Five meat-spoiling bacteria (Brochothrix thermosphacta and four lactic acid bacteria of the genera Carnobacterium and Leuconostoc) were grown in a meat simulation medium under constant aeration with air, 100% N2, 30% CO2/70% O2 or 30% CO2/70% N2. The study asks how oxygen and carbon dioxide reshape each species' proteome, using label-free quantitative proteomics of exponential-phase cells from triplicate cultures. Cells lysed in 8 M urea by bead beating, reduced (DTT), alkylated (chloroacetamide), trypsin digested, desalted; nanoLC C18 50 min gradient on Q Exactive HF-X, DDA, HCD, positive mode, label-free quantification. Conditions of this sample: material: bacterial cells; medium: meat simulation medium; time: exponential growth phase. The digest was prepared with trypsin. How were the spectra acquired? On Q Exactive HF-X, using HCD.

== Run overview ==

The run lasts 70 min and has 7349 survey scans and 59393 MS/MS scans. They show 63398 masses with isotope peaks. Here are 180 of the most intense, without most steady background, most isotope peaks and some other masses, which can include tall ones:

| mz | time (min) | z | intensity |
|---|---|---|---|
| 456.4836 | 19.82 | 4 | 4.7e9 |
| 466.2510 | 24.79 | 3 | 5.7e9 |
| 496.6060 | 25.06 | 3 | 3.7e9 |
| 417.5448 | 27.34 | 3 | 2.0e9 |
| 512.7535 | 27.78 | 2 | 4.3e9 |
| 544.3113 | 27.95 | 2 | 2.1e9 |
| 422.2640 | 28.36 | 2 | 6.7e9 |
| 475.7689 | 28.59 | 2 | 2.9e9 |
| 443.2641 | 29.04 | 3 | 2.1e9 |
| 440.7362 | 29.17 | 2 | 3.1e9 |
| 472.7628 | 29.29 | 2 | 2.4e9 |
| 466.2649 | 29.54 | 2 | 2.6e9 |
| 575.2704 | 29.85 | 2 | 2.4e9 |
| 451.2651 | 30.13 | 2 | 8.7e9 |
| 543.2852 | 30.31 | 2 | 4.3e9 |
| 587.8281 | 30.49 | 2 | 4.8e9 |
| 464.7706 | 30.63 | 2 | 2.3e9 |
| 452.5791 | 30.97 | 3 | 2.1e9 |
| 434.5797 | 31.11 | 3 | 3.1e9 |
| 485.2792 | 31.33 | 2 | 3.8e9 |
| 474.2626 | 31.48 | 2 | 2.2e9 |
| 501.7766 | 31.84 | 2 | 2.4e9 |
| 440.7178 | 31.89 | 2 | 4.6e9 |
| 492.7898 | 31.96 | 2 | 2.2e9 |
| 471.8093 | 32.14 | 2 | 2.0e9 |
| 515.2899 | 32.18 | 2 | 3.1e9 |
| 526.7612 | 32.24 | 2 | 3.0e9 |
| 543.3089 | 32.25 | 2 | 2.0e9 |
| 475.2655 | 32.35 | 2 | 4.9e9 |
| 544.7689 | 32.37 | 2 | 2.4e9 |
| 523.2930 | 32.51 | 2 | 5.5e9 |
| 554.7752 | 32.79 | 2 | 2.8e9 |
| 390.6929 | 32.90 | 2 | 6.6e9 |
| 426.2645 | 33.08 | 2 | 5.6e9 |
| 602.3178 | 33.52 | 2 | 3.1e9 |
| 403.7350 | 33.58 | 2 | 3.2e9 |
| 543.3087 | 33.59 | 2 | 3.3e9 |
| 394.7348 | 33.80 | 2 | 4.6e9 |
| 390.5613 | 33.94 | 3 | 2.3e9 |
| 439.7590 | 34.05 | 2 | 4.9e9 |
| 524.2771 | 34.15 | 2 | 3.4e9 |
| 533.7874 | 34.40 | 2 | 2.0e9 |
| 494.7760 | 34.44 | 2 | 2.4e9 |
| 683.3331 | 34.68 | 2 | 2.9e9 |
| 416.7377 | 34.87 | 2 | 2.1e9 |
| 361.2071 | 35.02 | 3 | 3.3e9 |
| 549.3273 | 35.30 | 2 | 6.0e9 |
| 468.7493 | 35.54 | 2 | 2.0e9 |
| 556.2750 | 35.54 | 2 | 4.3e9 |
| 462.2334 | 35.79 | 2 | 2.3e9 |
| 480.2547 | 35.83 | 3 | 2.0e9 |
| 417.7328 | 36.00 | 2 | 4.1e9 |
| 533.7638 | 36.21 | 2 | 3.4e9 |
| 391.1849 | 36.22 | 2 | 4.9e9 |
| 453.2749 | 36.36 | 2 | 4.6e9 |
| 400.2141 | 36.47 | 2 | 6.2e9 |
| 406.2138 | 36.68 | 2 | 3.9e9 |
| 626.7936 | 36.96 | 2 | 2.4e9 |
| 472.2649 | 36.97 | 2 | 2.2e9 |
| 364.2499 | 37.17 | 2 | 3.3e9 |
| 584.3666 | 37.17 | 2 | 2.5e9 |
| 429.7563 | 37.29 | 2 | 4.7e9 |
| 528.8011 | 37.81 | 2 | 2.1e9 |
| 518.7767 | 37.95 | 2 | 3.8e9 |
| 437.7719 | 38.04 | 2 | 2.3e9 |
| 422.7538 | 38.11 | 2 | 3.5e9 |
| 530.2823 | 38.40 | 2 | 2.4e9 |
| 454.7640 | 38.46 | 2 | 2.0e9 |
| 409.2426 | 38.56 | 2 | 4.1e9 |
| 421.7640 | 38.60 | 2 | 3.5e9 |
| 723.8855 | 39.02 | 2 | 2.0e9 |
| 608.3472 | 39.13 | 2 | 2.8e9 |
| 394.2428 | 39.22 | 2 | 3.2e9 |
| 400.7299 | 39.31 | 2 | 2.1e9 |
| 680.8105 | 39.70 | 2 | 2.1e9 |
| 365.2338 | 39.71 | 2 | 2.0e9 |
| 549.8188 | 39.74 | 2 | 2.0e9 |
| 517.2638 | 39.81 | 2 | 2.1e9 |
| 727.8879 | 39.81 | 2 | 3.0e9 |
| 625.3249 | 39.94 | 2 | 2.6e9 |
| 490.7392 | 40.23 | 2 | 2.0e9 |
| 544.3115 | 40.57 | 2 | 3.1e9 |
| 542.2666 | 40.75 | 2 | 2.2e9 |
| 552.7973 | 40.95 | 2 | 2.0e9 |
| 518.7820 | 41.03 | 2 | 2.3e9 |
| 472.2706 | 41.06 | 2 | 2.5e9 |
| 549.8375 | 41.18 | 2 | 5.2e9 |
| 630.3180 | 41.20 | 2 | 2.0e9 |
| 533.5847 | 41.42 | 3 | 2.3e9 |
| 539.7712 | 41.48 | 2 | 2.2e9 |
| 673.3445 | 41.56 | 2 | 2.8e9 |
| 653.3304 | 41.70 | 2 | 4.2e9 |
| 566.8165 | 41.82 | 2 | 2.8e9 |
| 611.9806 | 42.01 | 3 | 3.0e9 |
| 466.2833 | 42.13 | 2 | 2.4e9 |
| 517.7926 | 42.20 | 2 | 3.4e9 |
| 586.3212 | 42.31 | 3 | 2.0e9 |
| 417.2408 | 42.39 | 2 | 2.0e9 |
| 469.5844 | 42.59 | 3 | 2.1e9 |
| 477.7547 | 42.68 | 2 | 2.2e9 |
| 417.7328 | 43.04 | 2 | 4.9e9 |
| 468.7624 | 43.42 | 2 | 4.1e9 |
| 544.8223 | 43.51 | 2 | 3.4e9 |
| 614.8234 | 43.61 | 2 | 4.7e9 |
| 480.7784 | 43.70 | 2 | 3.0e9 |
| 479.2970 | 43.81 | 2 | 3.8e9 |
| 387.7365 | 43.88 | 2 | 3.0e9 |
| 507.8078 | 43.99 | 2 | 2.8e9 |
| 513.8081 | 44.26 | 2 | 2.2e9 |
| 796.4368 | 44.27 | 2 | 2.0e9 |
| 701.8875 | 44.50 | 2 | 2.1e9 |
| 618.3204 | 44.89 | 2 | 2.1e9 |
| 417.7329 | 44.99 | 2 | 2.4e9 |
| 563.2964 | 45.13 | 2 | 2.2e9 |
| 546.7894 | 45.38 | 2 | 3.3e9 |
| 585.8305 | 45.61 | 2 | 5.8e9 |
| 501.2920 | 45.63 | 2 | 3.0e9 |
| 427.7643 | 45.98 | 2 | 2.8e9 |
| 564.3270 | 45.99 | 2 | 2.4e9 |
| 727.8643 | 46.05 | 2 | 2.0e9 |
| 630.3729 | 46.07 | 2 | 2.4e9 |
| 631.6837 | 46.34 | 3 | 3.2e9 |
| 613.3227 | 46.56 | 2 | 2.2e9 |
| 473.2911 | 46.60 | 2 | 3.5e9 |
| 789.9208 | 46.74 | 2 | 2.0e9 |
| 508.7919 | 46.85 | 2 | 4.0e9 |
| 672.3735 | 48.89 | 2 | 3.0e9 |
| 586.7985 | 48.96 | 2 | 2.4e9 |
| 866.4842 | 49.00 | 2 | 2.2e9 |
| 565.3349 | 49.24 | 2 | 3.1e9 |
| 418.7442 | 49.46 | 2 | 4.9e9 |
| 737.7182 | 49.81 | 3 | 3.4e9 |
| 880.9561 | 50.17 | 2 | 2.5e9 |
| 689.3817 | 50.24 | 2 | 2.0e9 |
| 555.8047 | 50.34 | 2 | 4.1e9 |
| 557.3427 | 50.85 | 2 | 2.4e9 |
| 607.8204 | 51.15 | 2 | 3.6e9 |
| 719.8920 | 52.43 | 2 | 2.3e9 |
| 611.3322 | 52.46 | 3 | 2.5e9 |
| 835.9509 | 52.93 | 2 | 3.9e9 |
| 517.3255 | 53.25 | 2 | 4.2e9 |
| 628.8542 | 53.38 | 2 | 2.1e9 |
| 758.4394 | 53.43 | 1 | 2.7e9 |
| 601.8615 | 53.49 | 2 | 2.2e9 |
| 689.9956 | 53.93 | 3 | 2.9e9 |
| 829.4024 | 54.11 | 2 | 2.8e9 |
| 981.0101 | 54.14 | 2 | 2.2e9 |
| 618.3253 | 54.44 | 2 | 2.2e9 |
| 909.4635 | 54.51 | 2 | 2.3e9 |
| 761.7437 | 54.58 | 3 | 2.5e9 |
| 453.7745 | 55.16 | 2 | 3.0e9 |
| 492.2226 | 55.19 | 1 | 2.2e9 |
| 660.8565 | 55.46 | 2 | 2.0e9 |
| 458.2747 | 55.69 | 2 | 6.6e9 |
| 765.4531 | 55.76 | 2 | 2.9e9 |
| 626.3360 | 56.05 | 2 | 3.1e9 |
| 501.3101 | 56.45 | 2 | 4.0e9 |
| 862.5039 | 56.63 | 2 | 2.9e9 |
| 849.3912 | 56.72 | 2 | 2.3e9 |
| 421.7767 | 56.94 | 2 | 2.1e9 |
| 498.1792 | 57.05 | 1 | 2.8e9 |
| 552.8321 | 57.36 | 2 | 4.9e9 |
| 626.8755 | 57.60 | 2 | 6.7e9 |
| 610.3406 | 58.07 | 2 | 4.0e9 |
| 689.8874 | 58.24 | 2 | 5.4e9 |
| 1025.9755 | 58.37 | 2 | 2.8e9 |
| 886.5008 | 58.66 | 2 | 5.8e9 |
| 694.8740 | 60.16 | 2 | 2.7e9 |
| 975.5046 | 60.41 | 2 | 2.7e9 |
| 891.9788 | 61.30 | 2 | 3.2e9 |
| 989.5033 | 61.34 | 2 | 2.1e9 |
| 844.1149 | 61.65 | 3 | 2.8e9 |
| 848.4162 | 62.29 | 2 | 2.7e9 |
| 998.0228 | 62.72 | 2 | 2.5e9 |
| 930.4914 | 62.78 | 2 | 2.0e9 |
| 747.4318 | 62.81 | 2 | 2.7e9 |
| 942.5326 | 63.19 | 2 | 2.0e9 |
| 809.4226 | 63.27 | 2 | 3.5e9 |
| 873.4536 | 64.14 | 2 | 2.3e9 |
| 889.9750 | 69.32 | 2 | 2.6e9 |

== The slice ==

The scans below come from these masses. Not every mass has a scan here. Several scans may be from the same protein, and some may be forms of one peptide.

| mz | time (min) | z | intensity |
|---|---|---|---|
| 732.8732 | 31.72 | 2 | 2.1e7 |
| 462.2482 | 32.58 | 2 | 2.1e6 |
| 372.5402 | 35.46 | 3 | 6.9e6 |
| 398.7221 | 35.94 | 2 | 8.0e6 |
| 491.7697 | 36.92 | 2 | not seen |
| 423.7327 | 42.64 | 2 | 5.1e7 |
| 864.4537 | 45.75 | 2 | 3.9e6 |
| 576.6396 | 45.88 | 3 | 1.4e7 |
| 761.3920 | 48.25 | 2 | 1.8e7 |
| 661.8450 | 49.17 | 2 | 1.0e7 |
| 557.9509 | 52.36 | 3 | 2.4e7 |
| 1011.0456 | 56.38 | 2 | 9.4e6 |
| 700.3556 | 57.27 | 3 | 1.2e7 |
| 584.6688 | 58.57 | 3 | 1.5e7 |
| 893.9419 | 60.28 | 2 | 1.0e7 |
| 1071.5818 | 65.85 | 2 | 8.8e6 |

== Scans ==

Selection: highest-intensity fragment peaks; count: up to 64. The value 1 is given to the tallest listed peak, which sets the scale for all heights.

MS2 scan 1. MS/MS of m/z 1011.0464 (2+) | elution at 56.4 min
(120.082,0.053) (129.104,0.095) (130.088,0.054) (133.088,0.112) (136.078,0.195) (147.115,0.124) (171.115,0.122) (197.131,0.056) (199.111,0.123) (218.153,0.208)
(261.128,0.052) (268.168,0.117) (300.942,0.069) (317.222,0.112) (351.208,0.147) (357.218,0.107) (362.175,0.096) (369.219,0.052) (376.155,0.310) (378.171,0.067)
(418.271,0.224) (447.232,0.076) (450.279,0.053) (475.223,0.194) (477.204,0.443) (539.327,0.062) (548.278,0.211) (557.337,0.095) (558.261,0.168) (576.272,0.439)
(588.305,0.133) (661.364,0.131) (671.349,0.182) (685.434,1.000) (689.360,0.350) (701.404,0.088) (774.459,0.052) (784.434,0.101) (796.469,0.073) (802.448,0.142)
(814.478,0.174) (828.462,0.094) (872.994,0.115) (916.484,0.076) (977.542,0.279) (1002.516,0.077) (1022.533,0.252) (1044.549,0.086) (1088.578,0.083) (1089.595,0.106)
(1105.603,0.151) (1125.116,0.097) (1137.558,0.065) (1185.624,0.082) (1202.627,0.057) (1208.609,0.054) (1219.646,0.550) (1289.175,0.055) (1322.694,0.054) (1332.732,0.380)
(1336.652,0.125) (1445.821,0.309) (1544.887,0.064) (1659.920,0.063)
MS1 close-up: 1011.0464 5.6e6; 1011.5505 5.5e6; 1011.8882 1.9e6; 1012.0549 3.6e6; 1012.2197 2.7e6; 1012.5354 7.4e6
Peptide: TPYDVLLNQYEPGLTVAK [very strong]
Protein: Metal-dependent carboxypeptidase (C122C_0573, A0ABM9V0R6)
Interpreted peaks: y1+ 147.115; y2+ 218.153; y3+ 317.222; y4+ 418.271; y7+ 685.434; y8+ 814.478; y9+ 977.542; y10+ 1105.603; y11+ 1219.646; y12+ 1332.732; y13+ 1445.821; y14+ 1544.887; y15+ 1659.920; b2+ 199.111; b3+ 362.175; b4+ 477.204; b5+ 576.272; b6+ 689.360; b7+ 802.448; b8+ 916.484; b9+ 1044.549; b11+ 1336.652; y1-H2O+ 129.104; y1-NH3+ 130.088; y8-H2O+ 796.469; y10-NH3+ 1088.578; y11-NH3+ 1202.627; b5-H2O+ 558.261; b6-H2O+ 671.349; b7-H2O+ 784.434; a2+ 171.115; a5+ 548.278; a6+ 661.364; int PY 261.128; int PGL 268.168; int PGLT 369.219; int PYD 376.155; int YDV 378.171; int PYDV 475.223; int PGLTVA 539.327; immonium Y 136.078
Likely interfering peptide: LTAAVNDVAGYNVPIVLHGGSGVPDDQILK (3+), giving b4+ 357.218; y7+ 828.462; y12+ 1185.624; y13+ 1322.694

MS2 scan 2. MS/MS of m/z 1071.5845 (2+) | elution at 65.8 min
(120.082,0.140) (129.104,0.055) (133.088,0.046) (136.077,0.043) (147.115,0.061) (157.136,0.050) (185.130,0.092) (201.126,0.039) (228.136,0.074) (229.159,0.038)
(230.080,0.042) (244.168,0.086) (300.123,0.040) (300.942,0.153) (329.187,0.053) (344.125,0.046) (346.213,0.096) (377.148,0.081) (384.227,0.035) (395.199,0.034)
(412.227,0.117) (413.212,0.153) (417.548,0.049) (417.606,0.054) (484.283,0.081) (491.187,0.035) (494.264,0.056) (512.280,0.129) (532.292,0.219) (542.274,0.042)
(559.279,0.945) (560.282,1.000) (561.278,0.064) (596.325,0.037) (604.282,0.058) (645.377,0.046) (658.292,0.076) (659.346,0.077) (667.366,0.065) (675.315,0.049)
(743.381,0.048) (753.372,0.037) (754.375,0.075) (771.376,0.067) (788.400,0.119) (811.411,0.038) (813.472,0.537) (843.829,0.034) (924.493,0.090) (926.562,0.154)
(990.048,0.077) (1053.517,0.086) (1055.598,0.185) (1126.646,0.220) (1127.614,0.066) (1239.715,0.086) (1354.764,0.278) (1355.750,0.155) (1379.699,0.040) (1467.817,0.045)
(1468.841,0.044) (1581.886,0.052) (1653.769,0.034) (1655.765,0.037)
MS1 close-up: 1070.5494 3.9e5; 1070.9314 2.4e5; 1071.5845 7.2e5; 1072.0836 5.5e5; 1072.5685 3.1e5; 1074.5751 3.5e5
Peptide: AIFNDNIDLAELPALWQAK [very strong]
Protein: Metal-dependent carboxypeptidase (C122C_0573, A0ABM9V0R6)
Interpreted peaks: y1+ 147.115; y3+ 346.213; y4+ 532.292; y5+ 645.377; y7+ 813.472; y8+ 926.562; y9+ 1055.598; y10+ 1126.646; y11+ 1239.715; y12+ 1354.764; y13+ 1467.817; y14+ 1581.886; b2+ 185.130; b5+ 561.278; b6+ 675.315; b7+ 788.400; y1-H2O+ 129.104; y2-NH3+ 201.126; y3-NH3+ 329.187; b6-NH3+ 658.292; b7-NH3+ 771.376; a2+ 157.136; int NDN 344.125; int FND 377.148; int PALWQ 596.325; int PALWQA 667.366; immonium F 120.082

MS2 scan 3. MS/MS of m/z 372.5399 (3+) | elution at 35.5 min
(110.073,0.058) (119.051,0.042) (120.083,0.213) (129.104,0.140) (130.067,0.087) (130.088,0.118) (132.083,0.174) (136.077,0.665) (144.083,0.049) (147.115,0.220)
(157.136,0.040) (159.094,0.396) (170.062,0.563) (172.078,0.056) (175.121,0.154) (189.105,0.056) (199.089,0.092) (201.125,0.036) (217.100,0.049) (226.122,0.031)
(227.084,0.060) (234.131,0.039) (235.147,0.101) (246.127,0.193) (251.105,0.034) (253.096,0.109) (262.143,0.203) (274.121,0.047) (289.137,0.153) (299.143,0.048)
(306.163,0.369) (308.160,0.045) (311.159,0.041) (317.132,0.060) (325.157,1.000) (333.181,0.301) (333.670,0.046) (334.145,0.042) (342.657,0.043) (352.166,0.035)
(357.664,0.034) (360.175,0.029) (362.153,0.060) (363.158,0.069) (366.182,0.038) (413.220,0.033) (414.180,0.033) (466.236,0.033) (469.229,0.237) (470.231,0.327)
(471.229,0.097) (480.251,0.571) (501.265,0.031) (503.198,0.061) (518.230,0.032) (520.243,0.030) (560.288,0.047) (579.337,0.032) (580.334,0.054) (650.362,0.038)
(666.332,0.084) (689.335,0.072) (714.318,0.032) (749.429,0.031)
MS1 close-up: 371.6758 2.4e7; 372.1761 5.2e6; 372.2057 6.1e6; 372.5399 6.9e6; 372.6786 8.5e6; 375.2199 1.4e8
Peptide: LDHVFEQVK isolated at M+1 [very weak]
Protein: Metal-dependent carboxypeptidase (C122C_0573, A0ABM9V0R6), if the peptide is right
Interpreted peaks: y1+ 147.115; y5+ 650.362; y6+ 749.429; y8++ 501.265; b3+ 366.182; y1-H2O+ 129.104; y1-NH3+ 130.088; a2+ 201.125; immonium H 110.073; immonium F 120.083

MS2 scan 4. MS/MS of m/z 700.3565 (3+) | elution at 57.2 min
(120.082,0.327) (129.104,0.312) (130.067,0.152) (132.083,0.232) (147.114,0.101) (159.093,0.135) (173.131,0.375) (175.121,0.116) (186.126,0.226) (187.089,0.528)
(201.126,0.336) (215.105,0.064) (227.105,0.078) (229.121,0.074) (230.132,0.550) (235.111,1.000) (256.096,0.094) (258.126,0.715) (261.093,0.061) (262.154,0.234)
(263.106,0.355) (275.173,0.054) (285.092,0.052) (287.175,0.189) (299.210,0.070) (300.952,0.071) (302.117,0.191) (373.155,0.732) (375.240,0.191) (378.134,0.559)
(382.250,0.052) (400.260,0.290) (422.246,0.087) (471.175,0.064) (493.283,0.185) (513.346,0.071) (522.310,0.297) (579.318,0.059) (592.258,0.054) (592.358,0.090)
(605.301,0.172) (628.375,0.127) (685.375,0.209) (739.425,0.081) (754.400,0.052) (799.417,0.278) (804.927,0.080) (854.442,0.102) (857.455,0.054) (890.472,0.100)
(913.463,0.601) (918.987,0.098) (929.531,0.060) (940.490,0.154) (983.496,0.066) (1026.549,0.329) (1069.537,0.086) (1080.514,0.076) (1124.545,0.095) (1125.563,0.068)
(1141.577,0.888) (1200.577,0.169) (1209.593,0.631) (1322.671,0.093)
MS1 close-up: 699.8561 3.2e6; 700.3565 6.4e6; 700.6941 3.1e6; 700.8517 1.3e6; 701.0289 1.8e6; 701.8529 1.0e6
Peptide: DFDLTGKIPEEDFVAFQK [very strong]
Protein: Metal-dependent carboxypeptidase (C122C_0573, A0ABM9V0R6)
Interpreted peaks: y1+ 147.114; y2+ 275.173; y3+ 422.246; y4+ 493.283; y5+ 592.358; y6+ 739.425; y7+ 854.442; y8+ 983.496; y10+ 1209.593; y10++ 605.301; y11+ 1322.671; y13++ 754.400; y14++ 804.927; y16++ 918.987; b2+ 263.106; b3+ 378.134; b8+ 890.472; y1-H2O+ 129.104; a2+ 235.111; int TGK 287.175; int GKI 299.210; int LTGK 400.260; int PEED 471.175; immonium F 120.082
Likely interfering peptide: AWDLNNYFLSR (2+), giving y1+ 175.121; b2+ 258.126; y2+ 262.154; b3+ 373.155; y3+ 375.240; y4+ 522.310; y5+ 685.375; y6+ 799.417; y7+ 913.463; y8+ 1026.549; y9+ 1141.577

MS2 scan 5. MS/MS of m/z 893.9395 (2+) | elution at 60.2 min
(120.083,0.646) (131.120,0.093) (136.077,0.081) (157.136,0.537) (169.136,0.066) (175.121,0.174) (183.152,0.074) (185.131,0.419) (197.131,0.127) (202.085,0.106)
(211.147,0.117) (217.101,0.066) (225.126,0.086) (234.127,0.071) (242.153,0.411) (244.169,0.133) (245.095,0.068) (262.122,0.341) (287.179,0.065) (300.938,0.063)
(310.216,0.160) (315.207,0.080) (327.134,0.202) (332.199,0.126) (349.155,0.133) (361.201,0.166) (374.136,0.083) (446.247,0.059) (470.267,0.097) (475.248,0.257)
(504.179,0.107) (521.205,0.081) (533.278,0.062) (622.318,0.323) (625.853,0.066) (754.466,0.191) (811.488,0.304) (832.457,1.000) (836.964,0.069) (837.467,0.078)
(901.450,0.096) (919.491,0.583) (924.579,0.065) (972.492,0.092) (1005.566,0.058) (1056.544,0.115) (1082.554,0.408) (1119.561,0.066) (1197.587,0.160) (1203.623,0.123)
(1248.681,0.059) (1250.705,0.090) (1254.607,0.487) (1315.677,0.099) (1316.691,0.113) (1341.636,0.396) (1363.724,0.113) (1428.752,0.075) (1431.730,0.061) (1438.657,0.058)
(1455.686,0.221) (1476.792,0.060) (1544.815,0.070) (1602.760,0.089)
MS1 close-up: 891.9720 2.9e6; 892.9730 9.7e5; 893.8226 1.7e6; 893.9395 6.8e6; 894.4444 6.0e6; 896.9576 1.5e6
Peptide: AIFNSGDYSPIFNWR [very strong]
Protein: Metal-dependent carboxypeptidase (C122C_0573, A0ABM9V0R6)
Interpreted peaks: y1+ 175.121; y2+ 361.201; y3+ 475.248; y4+ 622.318; y6+ 832.457; y7+ 919.491; y8+ 1082.554; y9+ 1197.587; y10+ 1254.607; y11+ 1341.636; y12+ 1455.686; y13+ 1602.760; b2+ 185.131; b3+ 332.199; b4+ 446.247; b5+ 533.278; y12-NH3+ 1438.657; a2+ 157.136; int PI-CO 183.152; int NS 202.085; int PI 211.147; int FN-CO 234.127; int FN 262.122; int FNS 349.155; int NSGD 374.136; immonium F 120.083; immonium Y 136.077
Likely interfering peptide: LQLDLFDDVNANIAPK (2+), giving b2+ 242.153; y2+ 244.169; y3+ 315.207; b4+ 470.267; y10+ 1056.544; y11+ 1203.623; y13+ 1431.730; y14+ 1544.815

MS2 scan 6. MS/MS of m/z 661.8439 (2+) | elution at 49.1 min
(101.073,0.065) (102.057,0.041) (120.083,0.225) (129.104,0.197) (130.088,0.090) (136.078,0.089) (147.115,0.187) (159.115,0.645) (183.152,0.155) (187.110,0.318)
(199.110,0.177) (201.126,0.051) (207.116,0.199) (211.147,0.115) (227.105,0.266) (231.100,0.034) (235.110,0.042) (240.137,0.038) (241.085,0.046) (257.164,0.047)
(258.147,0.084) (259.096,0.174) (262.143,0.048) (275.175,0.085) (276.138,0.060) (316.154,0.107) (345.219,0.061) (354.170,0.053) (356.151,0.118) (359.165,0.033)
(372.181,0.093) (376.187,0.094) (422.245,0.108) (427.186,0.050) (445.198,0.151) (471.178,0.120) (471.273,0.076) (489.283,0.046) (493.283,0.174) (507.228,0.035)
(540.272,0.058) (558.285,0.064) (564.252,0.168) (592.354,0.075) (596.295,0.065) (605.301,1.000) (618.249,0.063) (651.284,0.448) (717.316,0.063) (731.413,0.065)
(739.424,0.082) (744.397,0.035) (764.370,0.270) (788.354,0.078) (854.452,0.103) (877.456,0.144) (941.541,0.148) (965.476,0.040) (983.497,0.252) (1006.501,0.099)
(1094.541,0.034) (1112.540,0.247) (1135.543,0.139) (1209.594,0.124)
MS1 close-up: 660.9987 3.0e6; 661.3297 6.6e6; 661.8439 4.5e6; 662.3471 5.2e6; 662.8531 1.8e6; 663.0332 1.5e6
Against scan 4, this peptide measures about 776.37 Da lighter. The peaks in common include that scan's y3+, y4+, y5+, y6+, y7+, y8+, y10+ and y10++.
Peptide: IPEEDFVAFQK [very strong]
Protein: Metal-dependent carboxypeptidase (C122C_0573, A0ABM9V0R6)
Interpreted peaks: y1+ 147.115; y2+ 275.175; y3+ 422.245; y4+ 493.283; y5+ 592.354; y6+ 739.424; y7+ 854.452; y8+ 983.497; y9+ 1112.540; y10+ 1209.594; y10++ 605.301; b2+ 211.147; y1-H2O+ 129.104; y1-NH3+ 130.088; y2-H2O+ 257.164; y2-NH3+ 258.147; y10-H2O++ 596.295; a2+ 183.152; int PEE 356.151; int PEED 471.178; int PEEDF 618.249; int PEEDFV 717.316; immonium Q 101.073; immonium E 102.057; immonium F 120.083
Likely interfering peptide: SVEELISGMNDK (2+), giving b2+ 187.110; y2+ 262.143; b3+ 316.154; y3+ 376.187; b4+ 445.198; y4+ 507.228; b5+ 558.285; y5+ 564.252; y6+ 651.284; y7+ 764.370; y8+ 877.456; y9+ 1006.501; y10+ 1135.543

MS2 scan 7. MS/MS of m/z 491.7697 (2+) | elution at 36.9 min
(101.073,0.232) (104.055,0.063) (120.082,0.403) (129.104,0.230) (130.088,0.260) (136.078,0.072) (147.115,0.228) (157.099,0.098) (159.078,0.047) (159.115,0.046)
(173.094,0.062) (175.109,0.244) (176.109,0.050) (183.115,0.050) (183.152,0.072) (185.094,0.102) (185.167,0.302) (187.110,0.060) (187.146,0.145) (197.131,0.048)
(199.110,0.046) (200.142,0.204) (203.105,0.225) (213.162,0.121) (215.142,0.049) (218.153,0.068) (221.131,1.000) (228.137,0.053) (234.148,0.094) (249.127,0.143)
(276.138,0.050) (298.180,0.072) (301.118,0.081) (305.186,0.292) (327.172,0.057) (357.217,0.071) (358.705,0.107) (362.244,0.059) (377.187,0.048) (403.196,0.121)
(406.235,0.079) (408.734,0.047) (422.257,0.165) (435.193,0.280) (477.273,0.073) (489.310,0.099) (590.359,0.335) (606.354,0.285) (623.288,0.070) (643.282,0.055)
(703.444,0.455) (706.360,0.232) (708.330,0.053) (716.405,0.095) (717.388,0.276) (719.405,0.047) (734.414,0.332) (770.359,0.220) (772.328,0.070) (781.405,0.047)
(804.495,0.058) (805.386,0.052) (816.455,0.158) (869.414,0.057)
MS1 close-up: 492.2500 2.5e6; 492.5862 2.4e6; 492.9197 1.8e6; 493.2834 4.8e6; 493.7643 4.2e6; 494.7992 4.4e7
Peptide: TFQLSTGTK [very strong]
Protein: Metal-dependent carboxypeptidase (C122C_0573, A0ABM9V0R6)
Interpreted peaks: y1+ 147.115; y3+ 305.186; y4+ 406.235; y6+ 606.354; y7+ 734.414; b2+ 249.127; b3+ 377.187; y1-H2O+ 129.104; y1-NH3+ 130.088; y7-H2O+ 716.405; y7-NH3+ 717.388; y7-H2O++ 358.705; a2+ 221.131; immonium Q 101.073; immonium F 120.082

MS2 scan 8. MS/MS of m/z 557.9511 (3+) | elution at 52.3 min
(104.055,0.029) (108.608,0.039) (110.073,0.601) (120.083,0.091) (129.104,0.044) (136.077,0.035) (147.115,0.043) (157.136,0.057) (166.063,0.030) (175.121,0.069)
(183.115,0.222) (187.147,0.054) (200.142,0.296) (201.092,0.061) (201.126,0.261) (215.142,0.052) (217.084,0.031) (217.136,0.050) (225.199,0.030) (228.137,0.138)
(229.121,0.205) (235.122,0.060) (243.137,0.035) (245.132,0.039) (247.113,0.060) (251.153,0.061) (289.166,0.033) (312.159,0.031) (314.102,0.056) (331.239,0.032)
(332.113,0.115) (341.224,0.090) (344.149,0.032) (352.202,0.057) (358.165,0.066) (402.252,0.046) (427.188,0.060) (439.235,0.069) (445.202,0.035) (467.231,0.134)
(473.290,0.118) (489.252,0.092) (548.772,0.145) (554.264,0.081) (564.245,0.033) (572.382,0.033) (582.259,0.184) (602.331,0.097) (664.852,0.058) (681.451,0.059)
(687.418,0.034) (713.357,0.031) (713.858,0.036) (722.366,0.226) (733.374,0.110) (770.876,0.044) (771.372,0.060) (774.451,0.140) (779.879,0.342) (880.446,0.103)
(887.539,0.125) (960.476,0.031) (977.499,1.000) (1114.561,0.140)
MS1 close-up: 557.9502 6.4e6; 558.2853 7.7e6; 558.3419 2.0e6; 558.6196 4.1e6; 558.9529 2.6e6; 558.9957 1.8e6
Peptide: LDDTIHPFMEALNR [very strong]
Protein: Metal-dependent carboxypeptidase (C122C_0573, A0ABM9V0R6)
Interpreted peaks: y1+ 175.121; y2+ 289.166; y3+ 402.252; y4+ 473.290; y5+ 602.331; y6+ 733.374; y7+ 880.446; y8+ 977.499; y8++ 489.252; y9+ 1114.561; y11++ 664.852; y12++ 722.366; y13++ 779.879; b2+ 229.121; b3+ 344.149; b4+ 445.202; y8-NH3+ 960.476; y12-H2O++ 713.357; y12-NH3++ 713.858; y13-H2O++ 770.876; y13-NH3++ 771.372; b4-H2O+ 427.188; a2+ 201.126; int TI-CO 187.147; int LN-CO 200.142; int TI 215.142; int DT 217.084; int PF-CO 217.136; int LN 228.137; int HP 235.122; int PF 245.132; int IH 251.153; int DDT-H2O 314.102; int DDT 332.113; int TIH 352.202; int DTIH 467.231; immonium M 104.055; immonium H 110.073; immonium F 120.083

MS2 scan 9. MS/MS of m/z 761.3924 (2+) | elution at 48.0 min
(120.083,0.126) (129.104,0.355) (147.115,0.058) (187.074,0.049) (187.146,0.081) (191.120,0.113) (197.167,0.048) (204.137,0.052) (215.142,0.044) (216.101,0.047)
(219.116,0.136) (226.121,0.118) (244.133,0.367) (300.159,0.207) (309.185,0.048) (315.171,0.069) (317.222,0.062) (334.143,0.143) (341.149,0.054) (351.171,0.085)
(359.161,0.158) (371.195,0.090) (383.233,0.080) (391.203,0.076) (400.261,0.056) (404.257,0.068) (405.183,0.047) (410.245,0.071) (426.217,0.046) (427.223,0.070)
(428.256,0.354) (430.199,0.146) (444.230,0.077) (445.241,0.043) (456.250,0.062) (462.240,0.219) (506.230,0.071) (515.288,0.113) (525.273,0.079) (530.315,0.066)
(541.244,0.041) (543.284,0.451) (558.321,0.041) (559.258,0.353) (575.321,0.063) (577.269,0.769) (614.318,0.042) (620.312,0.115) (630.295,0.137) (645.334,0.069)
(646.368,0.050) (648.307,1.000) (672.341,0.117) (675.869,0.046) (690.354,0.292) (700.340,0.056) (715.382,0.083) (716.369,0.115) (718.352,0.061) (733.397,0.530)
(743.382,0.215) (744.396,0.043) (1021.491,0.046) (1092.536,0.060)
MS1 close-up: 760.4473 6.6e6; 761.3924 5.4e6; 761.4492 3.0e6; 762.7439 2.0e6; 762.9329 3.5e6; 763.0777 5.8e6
Peptide: no reliable match

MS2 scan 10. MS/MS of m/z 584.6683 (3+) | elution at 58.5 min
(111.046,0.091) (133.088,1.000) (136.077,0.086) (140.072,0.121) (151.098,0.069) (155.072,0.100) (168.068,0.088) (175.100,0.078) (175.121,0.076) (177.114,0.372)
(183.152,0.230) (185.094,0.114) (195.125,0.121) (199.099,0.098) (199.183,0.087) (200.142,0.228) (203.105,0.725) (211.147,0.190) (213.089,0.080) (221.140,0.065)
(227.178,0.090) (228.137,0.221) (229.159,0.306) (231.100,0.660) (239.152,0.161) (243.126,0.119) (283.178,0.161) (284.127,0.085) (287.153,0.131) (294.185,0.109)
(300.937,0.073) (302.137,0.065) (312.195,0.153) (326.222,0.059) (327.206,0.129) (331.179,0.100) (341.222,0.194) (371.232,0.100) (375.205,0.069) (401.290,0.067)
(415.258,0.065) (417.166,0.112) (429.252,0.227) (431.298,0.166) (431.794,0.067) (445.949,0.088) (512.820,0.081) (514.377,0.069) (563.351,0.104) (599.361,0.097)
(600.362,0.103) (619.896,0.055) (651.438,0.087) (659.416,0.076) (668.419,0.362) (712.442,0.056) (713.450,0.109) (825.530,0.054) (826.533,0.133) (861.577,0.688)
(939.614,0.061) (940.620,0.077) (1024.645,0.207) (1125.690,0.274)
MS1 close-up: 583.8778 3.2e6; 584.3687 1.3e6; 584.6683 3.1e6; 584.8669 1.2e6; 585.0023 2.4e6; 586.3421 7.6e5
Peptide: TEADPLTYPLHIIIR [very strong]
Protein: Metal-dependent carboxypeptidase (C122C_0573, A0ABM9V0R6)
Interpreted peaks: y1+ 175.121; y3+ 401.290; y4+ 514.377; y5+ 651.438; y5++ 326.222; y7+ 861.577; y8+ 1024.645; y8++ 512.820; y9+ 1125.690; y9++ 563.351; y10++ 619.896; y11++ 668.419; b2+ 231.100; b3+ 302.137; b4+ 417.166; y11-H2O++ 659.416; b2-H2O+ 213.089; b3-H2O+ 284.127; a2+ 203.105; int PLT-H2O 294.185; int PLT 312.195; immonium Y 136.077
Likely interfering peptide: NLILLGLPGAGK (2+), giving b2+ 228.137; b3+ 341.222; y5+ 429.252; y7+ 599.361; y8+ 712.442; y9+ 825.530

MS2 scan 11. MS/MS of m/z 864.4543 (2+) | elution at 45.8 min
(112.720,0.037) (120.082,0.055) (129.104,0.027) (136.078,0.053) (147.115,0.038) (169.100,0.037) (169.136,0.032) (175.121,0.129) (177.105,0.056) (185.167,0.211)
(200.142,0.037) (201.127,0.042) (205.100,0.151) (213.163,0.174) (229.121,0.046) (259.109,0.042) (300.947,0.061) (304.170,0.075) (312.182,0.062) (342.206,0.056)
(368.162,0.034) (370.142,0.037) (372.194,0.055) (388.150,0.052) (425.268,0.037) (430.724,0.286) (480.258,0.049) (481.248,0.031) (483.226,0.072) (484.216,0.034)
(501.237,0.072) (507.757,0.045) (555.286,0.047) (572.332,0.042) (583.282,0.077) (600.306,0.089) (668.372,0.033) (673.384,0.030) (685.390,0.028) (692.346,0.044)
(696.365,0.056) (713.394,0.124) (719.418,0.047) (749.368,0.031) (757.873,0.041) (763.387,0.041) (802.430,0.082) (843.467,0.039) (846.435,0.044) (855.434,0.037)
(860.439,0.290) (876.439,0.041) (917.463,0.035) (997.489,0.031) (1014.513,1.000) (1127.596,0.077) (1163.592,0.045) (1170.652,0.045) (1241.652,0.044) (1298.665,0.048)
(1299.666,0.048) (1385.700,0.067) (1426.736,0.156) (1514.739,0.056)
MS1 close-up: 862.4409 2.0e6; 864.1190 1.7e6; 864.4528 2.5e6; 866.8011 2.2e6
Peptide: LVESGNIPDETFLHR isolated at M+1 [very strong]
Protein: Metal-dependent carboxypeptidase (C122C_0573, A0ABM9V0R6)
Interpreted peaks: y1+ 175.121; y2+ 312.182; y3+ 425.268; y4+ 572.332; y5+ 673.384; y6+ 802.430; y7+ 917.463; y8+ 1014.513; y8++ 507.757; y9+ 1127.596; y10+ 1241.652; y11+ 1298.665; y12+ 1385.700; y13+ 1514.739; y13++ 757.873; b2+ 213.163; b3+ 342.206; b6+ 600.306; b7+ 713.394; y8-NH3+ 997.489; y13-NH3++ 749.368; b6-NH3+ 583.282; b7-NH3+ 696.365; a2+ 185.167; precursor-NH3++ 855.434; int VE-CO 201.127; int VE 229.121; int SGN 259.109; int SGNI 372.194; int ESGN 388.150; immonium F 120.082; y11+ isotope 1299.666

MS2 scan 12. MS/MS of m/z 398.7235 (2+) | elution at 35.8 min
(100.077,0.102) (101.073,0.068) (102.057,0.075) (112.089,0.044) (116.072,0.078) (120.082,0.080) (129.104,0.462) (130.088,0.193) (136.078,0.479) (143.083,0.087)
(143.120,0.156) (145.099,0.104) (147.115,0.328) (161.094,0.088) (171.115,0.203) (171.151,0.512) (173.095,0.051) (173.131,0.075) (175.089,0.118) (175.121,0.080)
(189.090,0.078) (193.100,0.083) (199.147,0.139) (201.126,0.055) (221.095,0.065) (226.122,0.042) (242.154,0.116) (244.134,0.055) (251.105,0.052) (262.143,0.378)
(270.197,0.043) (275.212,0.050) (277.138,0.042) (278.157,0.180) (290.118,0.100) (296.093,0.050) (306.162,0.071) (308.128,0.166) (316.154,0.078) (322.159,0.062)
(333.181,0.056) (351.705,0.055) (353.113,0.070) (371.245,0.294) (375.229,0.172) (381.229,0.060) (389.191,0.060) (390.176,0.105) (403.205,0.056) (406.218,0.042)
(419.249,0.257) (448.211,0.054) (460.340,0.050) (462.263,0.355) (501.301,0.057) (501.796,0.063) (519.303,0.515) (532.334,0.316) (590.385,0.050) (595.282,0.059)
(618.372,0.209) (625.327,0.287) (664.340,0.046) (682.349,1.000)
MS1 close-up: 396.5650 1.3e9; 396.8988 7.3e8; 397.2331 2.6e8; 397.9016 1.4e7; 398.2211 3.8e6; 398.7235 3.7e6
Peptide: LGYSLDK isolated at M+1 [very strong]
Protein: Metal-dependent carboxypeptidase (C122C_0573, A0ABM9V0R6)
Interpreted peaks: y1+ 147.115; y2+ 262.143; y3+ 375.229; y4+ 462.263; y5+ 625.327; y6+ 682.349; b2+ 171.115; y1-H2O+ 129.104; y1-NH3+ 130.088; y2-H2O+ 244.134; y6-H2O+ 664.340; b4-H2O+ 403.205; a2+ 143.120; int GYS-H2O 290.118; int GYS 308.128; int SLD 316.154; immonium Y 136.078

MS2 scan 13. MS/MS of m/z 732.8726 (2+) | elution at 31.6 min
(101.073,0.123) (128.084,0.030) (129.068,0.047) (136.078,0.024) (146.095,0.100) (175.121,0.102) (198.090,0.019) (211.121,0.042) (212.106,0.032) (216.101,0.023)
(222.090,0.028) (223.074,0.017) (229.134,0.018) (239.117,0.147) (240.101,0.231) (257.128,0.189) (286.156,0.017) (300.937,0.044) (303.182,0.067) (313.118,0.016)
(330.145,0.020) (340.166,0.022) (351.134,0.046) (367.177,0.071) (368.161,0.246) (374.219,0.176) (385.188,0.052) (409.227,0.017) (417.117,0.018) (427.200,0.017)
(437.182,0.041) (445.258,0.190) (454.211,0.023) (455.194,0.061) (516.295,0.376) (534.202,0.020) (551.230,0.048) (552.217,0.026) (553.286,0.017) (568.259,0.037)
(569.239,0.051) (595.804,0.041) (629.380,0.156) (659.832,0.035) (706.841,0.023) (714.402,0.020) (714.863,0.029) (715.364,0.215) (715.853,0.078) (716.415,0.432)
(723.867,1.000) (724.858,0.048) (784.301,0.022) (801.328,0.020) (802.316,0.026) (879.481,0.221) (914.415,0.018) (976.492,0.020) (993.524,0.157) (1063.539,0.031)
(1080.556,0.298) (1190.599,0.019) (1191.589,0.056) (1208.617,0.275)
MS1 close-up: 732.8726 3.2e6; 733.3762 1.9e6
Peptide: QQQSNYSIAAAQR [very strong]
Protein: a variant or close relative of Metal-dependent carboxypeptidase (C122C_0573, A0ABM9V0R6)
Interpreted peaks: y1+ 175.121; y2+ 303.182; y3+ 374.219; y4+ 445.258; y5+ 516.295; y6+ 629.380; y7+ 716.415; y8+ 879.481; y9+ 993.524; y10+ 1080.556; y11+ 1208.617; b2+ 257.128; b3+ 385.188; y2-NH3+ 286.156; y9-NH3+ 976.492; y10-NH3+ 1063.539; y11-H2O+ 1190.599; y11-NH3+ 1191.589; y11-H2O++ 595.804; y12-H2O++ 659.832; b2-H2O+ 239.117; b2-NH3+ 240.101; b3-H2O+ 367.177; b3-NH3+ 368.161; b4-H2O+ 454.211; b4-NH3+ 455.194; b5-H2O+ 568.259; b5-NH3+ 569.239; a1+ 101.073; a2+ 229.134; precursor-H2O++ 723.867; int QS-H2O 198.090; int QS 216.101; int QSN 330.145; immonium Y 136.078

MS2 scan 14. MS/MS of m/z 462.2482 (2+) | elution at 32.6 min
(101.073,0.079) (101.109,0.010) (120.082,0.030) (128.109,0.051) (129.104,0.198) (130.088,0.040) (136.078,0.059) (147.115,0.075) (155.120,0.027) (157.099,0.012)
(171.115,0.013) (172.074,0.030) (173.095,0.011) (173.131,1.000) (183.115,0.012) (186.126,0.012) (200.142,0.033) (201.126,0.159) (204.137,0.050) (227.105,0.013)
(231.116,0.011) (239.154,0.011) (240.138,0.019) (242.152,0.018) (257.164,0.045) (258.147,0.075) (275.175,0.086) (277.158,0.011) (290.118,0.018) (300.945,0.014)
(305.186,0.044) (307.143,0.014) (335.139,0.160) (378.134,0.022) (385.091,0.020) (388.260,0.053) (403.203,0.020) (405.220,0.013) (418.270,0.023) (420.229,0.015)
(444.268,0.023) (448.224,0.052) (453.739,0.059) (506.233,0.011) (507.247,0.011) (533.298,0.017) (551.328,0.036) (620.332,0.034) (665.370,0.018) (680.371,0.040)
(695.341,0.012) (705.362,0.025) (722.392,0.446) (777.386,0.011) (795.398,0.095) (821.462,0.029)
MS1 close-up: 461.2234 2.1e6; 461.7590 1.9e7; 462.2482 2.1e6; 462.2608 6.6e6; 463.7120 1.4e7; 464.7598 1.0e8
Peptide: KDFDLTGK [strong]
Protein: Metal-dependent carboxypeptidase (C122C_0573, A0ABM9V0R6)
Interpreted peaks: y1+ 147.115; y2+ 204.137; y3+ 305.186; y4+ 418.270; y5+ 533.298; y6+ 680.371; y7+ 795.398; b4+ 506.233; b7+ 777.386; y1-H2O+ 129.104; y1-NH3+ 130.088; y2-H2O+ 186.126; y4-NH3++ 201.126; y5-H2O++ 258.147; b2-NH3+ 227.105; a1+ 101.109; precursor-NH3++ 453.739; int DFD 378.134; immonium F 120.082
Likely interfering peptide: TVGNYLQK (2+), giving y2+ 275.175; y3+ 388.260; y4+ 551.328; y5+ 665.370; y6+ 722.392; y7+ 821.462

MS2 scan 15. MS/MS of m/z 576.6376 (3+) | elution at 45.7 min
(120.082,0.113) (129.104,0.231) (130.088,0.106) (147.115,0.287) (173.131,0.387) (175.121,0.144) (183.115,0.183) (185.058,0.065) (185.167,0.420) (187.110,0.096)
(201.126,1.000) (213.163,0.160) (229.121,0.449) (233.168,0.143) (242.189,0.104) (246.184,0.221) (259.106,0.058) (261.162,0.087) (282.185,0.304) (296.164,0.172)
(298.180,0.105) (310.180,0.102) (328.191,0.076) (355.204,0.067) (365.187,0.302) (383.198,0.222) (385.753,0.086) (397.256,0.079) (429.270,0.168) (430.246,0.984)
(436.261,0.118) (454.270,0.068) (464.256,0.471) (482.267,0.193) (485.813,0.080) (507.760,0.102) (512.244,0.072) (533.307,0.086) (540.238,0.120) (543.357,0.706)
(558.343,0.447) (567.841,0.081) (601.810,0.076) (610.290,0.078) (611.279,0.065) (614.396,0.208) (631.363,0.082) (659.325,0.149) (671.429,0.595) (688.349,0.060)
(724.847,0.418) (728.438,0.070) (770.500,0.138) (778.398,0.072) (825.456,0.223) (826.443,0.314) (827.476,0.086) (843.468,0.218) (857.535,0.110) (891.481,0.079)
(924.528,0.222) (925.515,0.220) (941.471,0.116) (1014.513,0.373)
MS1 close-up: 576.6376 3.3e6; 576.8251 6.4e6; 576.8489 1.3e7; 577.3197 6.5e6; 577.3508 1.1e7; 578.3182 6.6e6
Peptide: not identified

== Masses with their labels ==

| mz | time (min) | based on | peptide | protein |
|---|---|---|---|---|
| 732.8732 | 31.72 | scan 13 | QQQSNYSIAAAQR | a variant or close relative of Metal-dependent carboxypeptidase (A0ABM9V0R6) |
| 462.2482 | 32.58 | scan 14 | KDFDLTGK | Metal-dependent carboxypeptidase (A0ABM9V0R6) |
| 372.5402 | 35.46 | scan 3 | LDHVFEQVK isolated at M+1 (only a guess) | Metal-dependent carboxypeptidase (A0ABM9V0R6), if the peptide is right |
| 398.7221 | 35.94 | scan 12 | LGYSLDK isolated at M+1 | Metal-dependent carboxypeptidase (A0ABM9V0R6) |
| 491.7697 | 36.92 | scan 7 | TFQLSTGTK | Metal-dependent carboxypeptidase (A0ABM9V0R6) |
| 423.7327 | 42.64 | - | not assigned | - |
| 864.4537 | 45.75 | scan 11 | LVESGNIPDETFLHR isolated at M+1 | Metal-dependent carboxypeptidase (A0ABM9V0R6) |
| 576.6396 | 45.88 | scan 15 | not assigned | - |
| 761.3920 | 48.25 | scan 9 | not assigned | - |
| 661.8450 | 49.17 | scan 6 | IPEEDFVAFQK | Metal-dependent carboxypeptidase (A0ABM9V0R6) |
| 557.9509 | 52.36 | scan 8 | LDDTIHPFMEALNR | Metal-dependent carboxypeptidase (A0ABM9V0R6) |
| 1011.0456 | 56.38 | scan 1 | TPYDVLLNQYEPGLTVAK | Metal-dependent carboxypeptidase (A0ABM9V0R6) |
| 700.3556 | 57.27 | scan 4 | DFDLTGKIPEEDFVAFQK | Metal-dependent carboxypeptidase (A0ABM9V0R6) |
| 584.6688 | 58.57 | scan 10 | TEADPLTYPLHIIIR | Metal-dependent carboxypeptidase (A0ABM9V0R6) |
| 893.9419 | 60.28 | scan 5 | AIFNSGDYSPIFNWR | Metal-dependent carboxypeptidase (A0ABM9V0R6) |
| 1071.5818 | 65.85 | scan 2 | AIFNDNIDLAELPALWQAK | Metal-dependent carboxypeptidase (A0ABM9V0R6) |

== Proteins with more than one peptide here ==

- Scans 1, 2, 4, 5, 6, 7, 8, 10, 11, 12, 13 and 14: 12 peptides of Metal-dependent carboxypeptidase (C122C_0573, A0ABM9V0R6) or of its close relatives. Scan 3 may belong here too.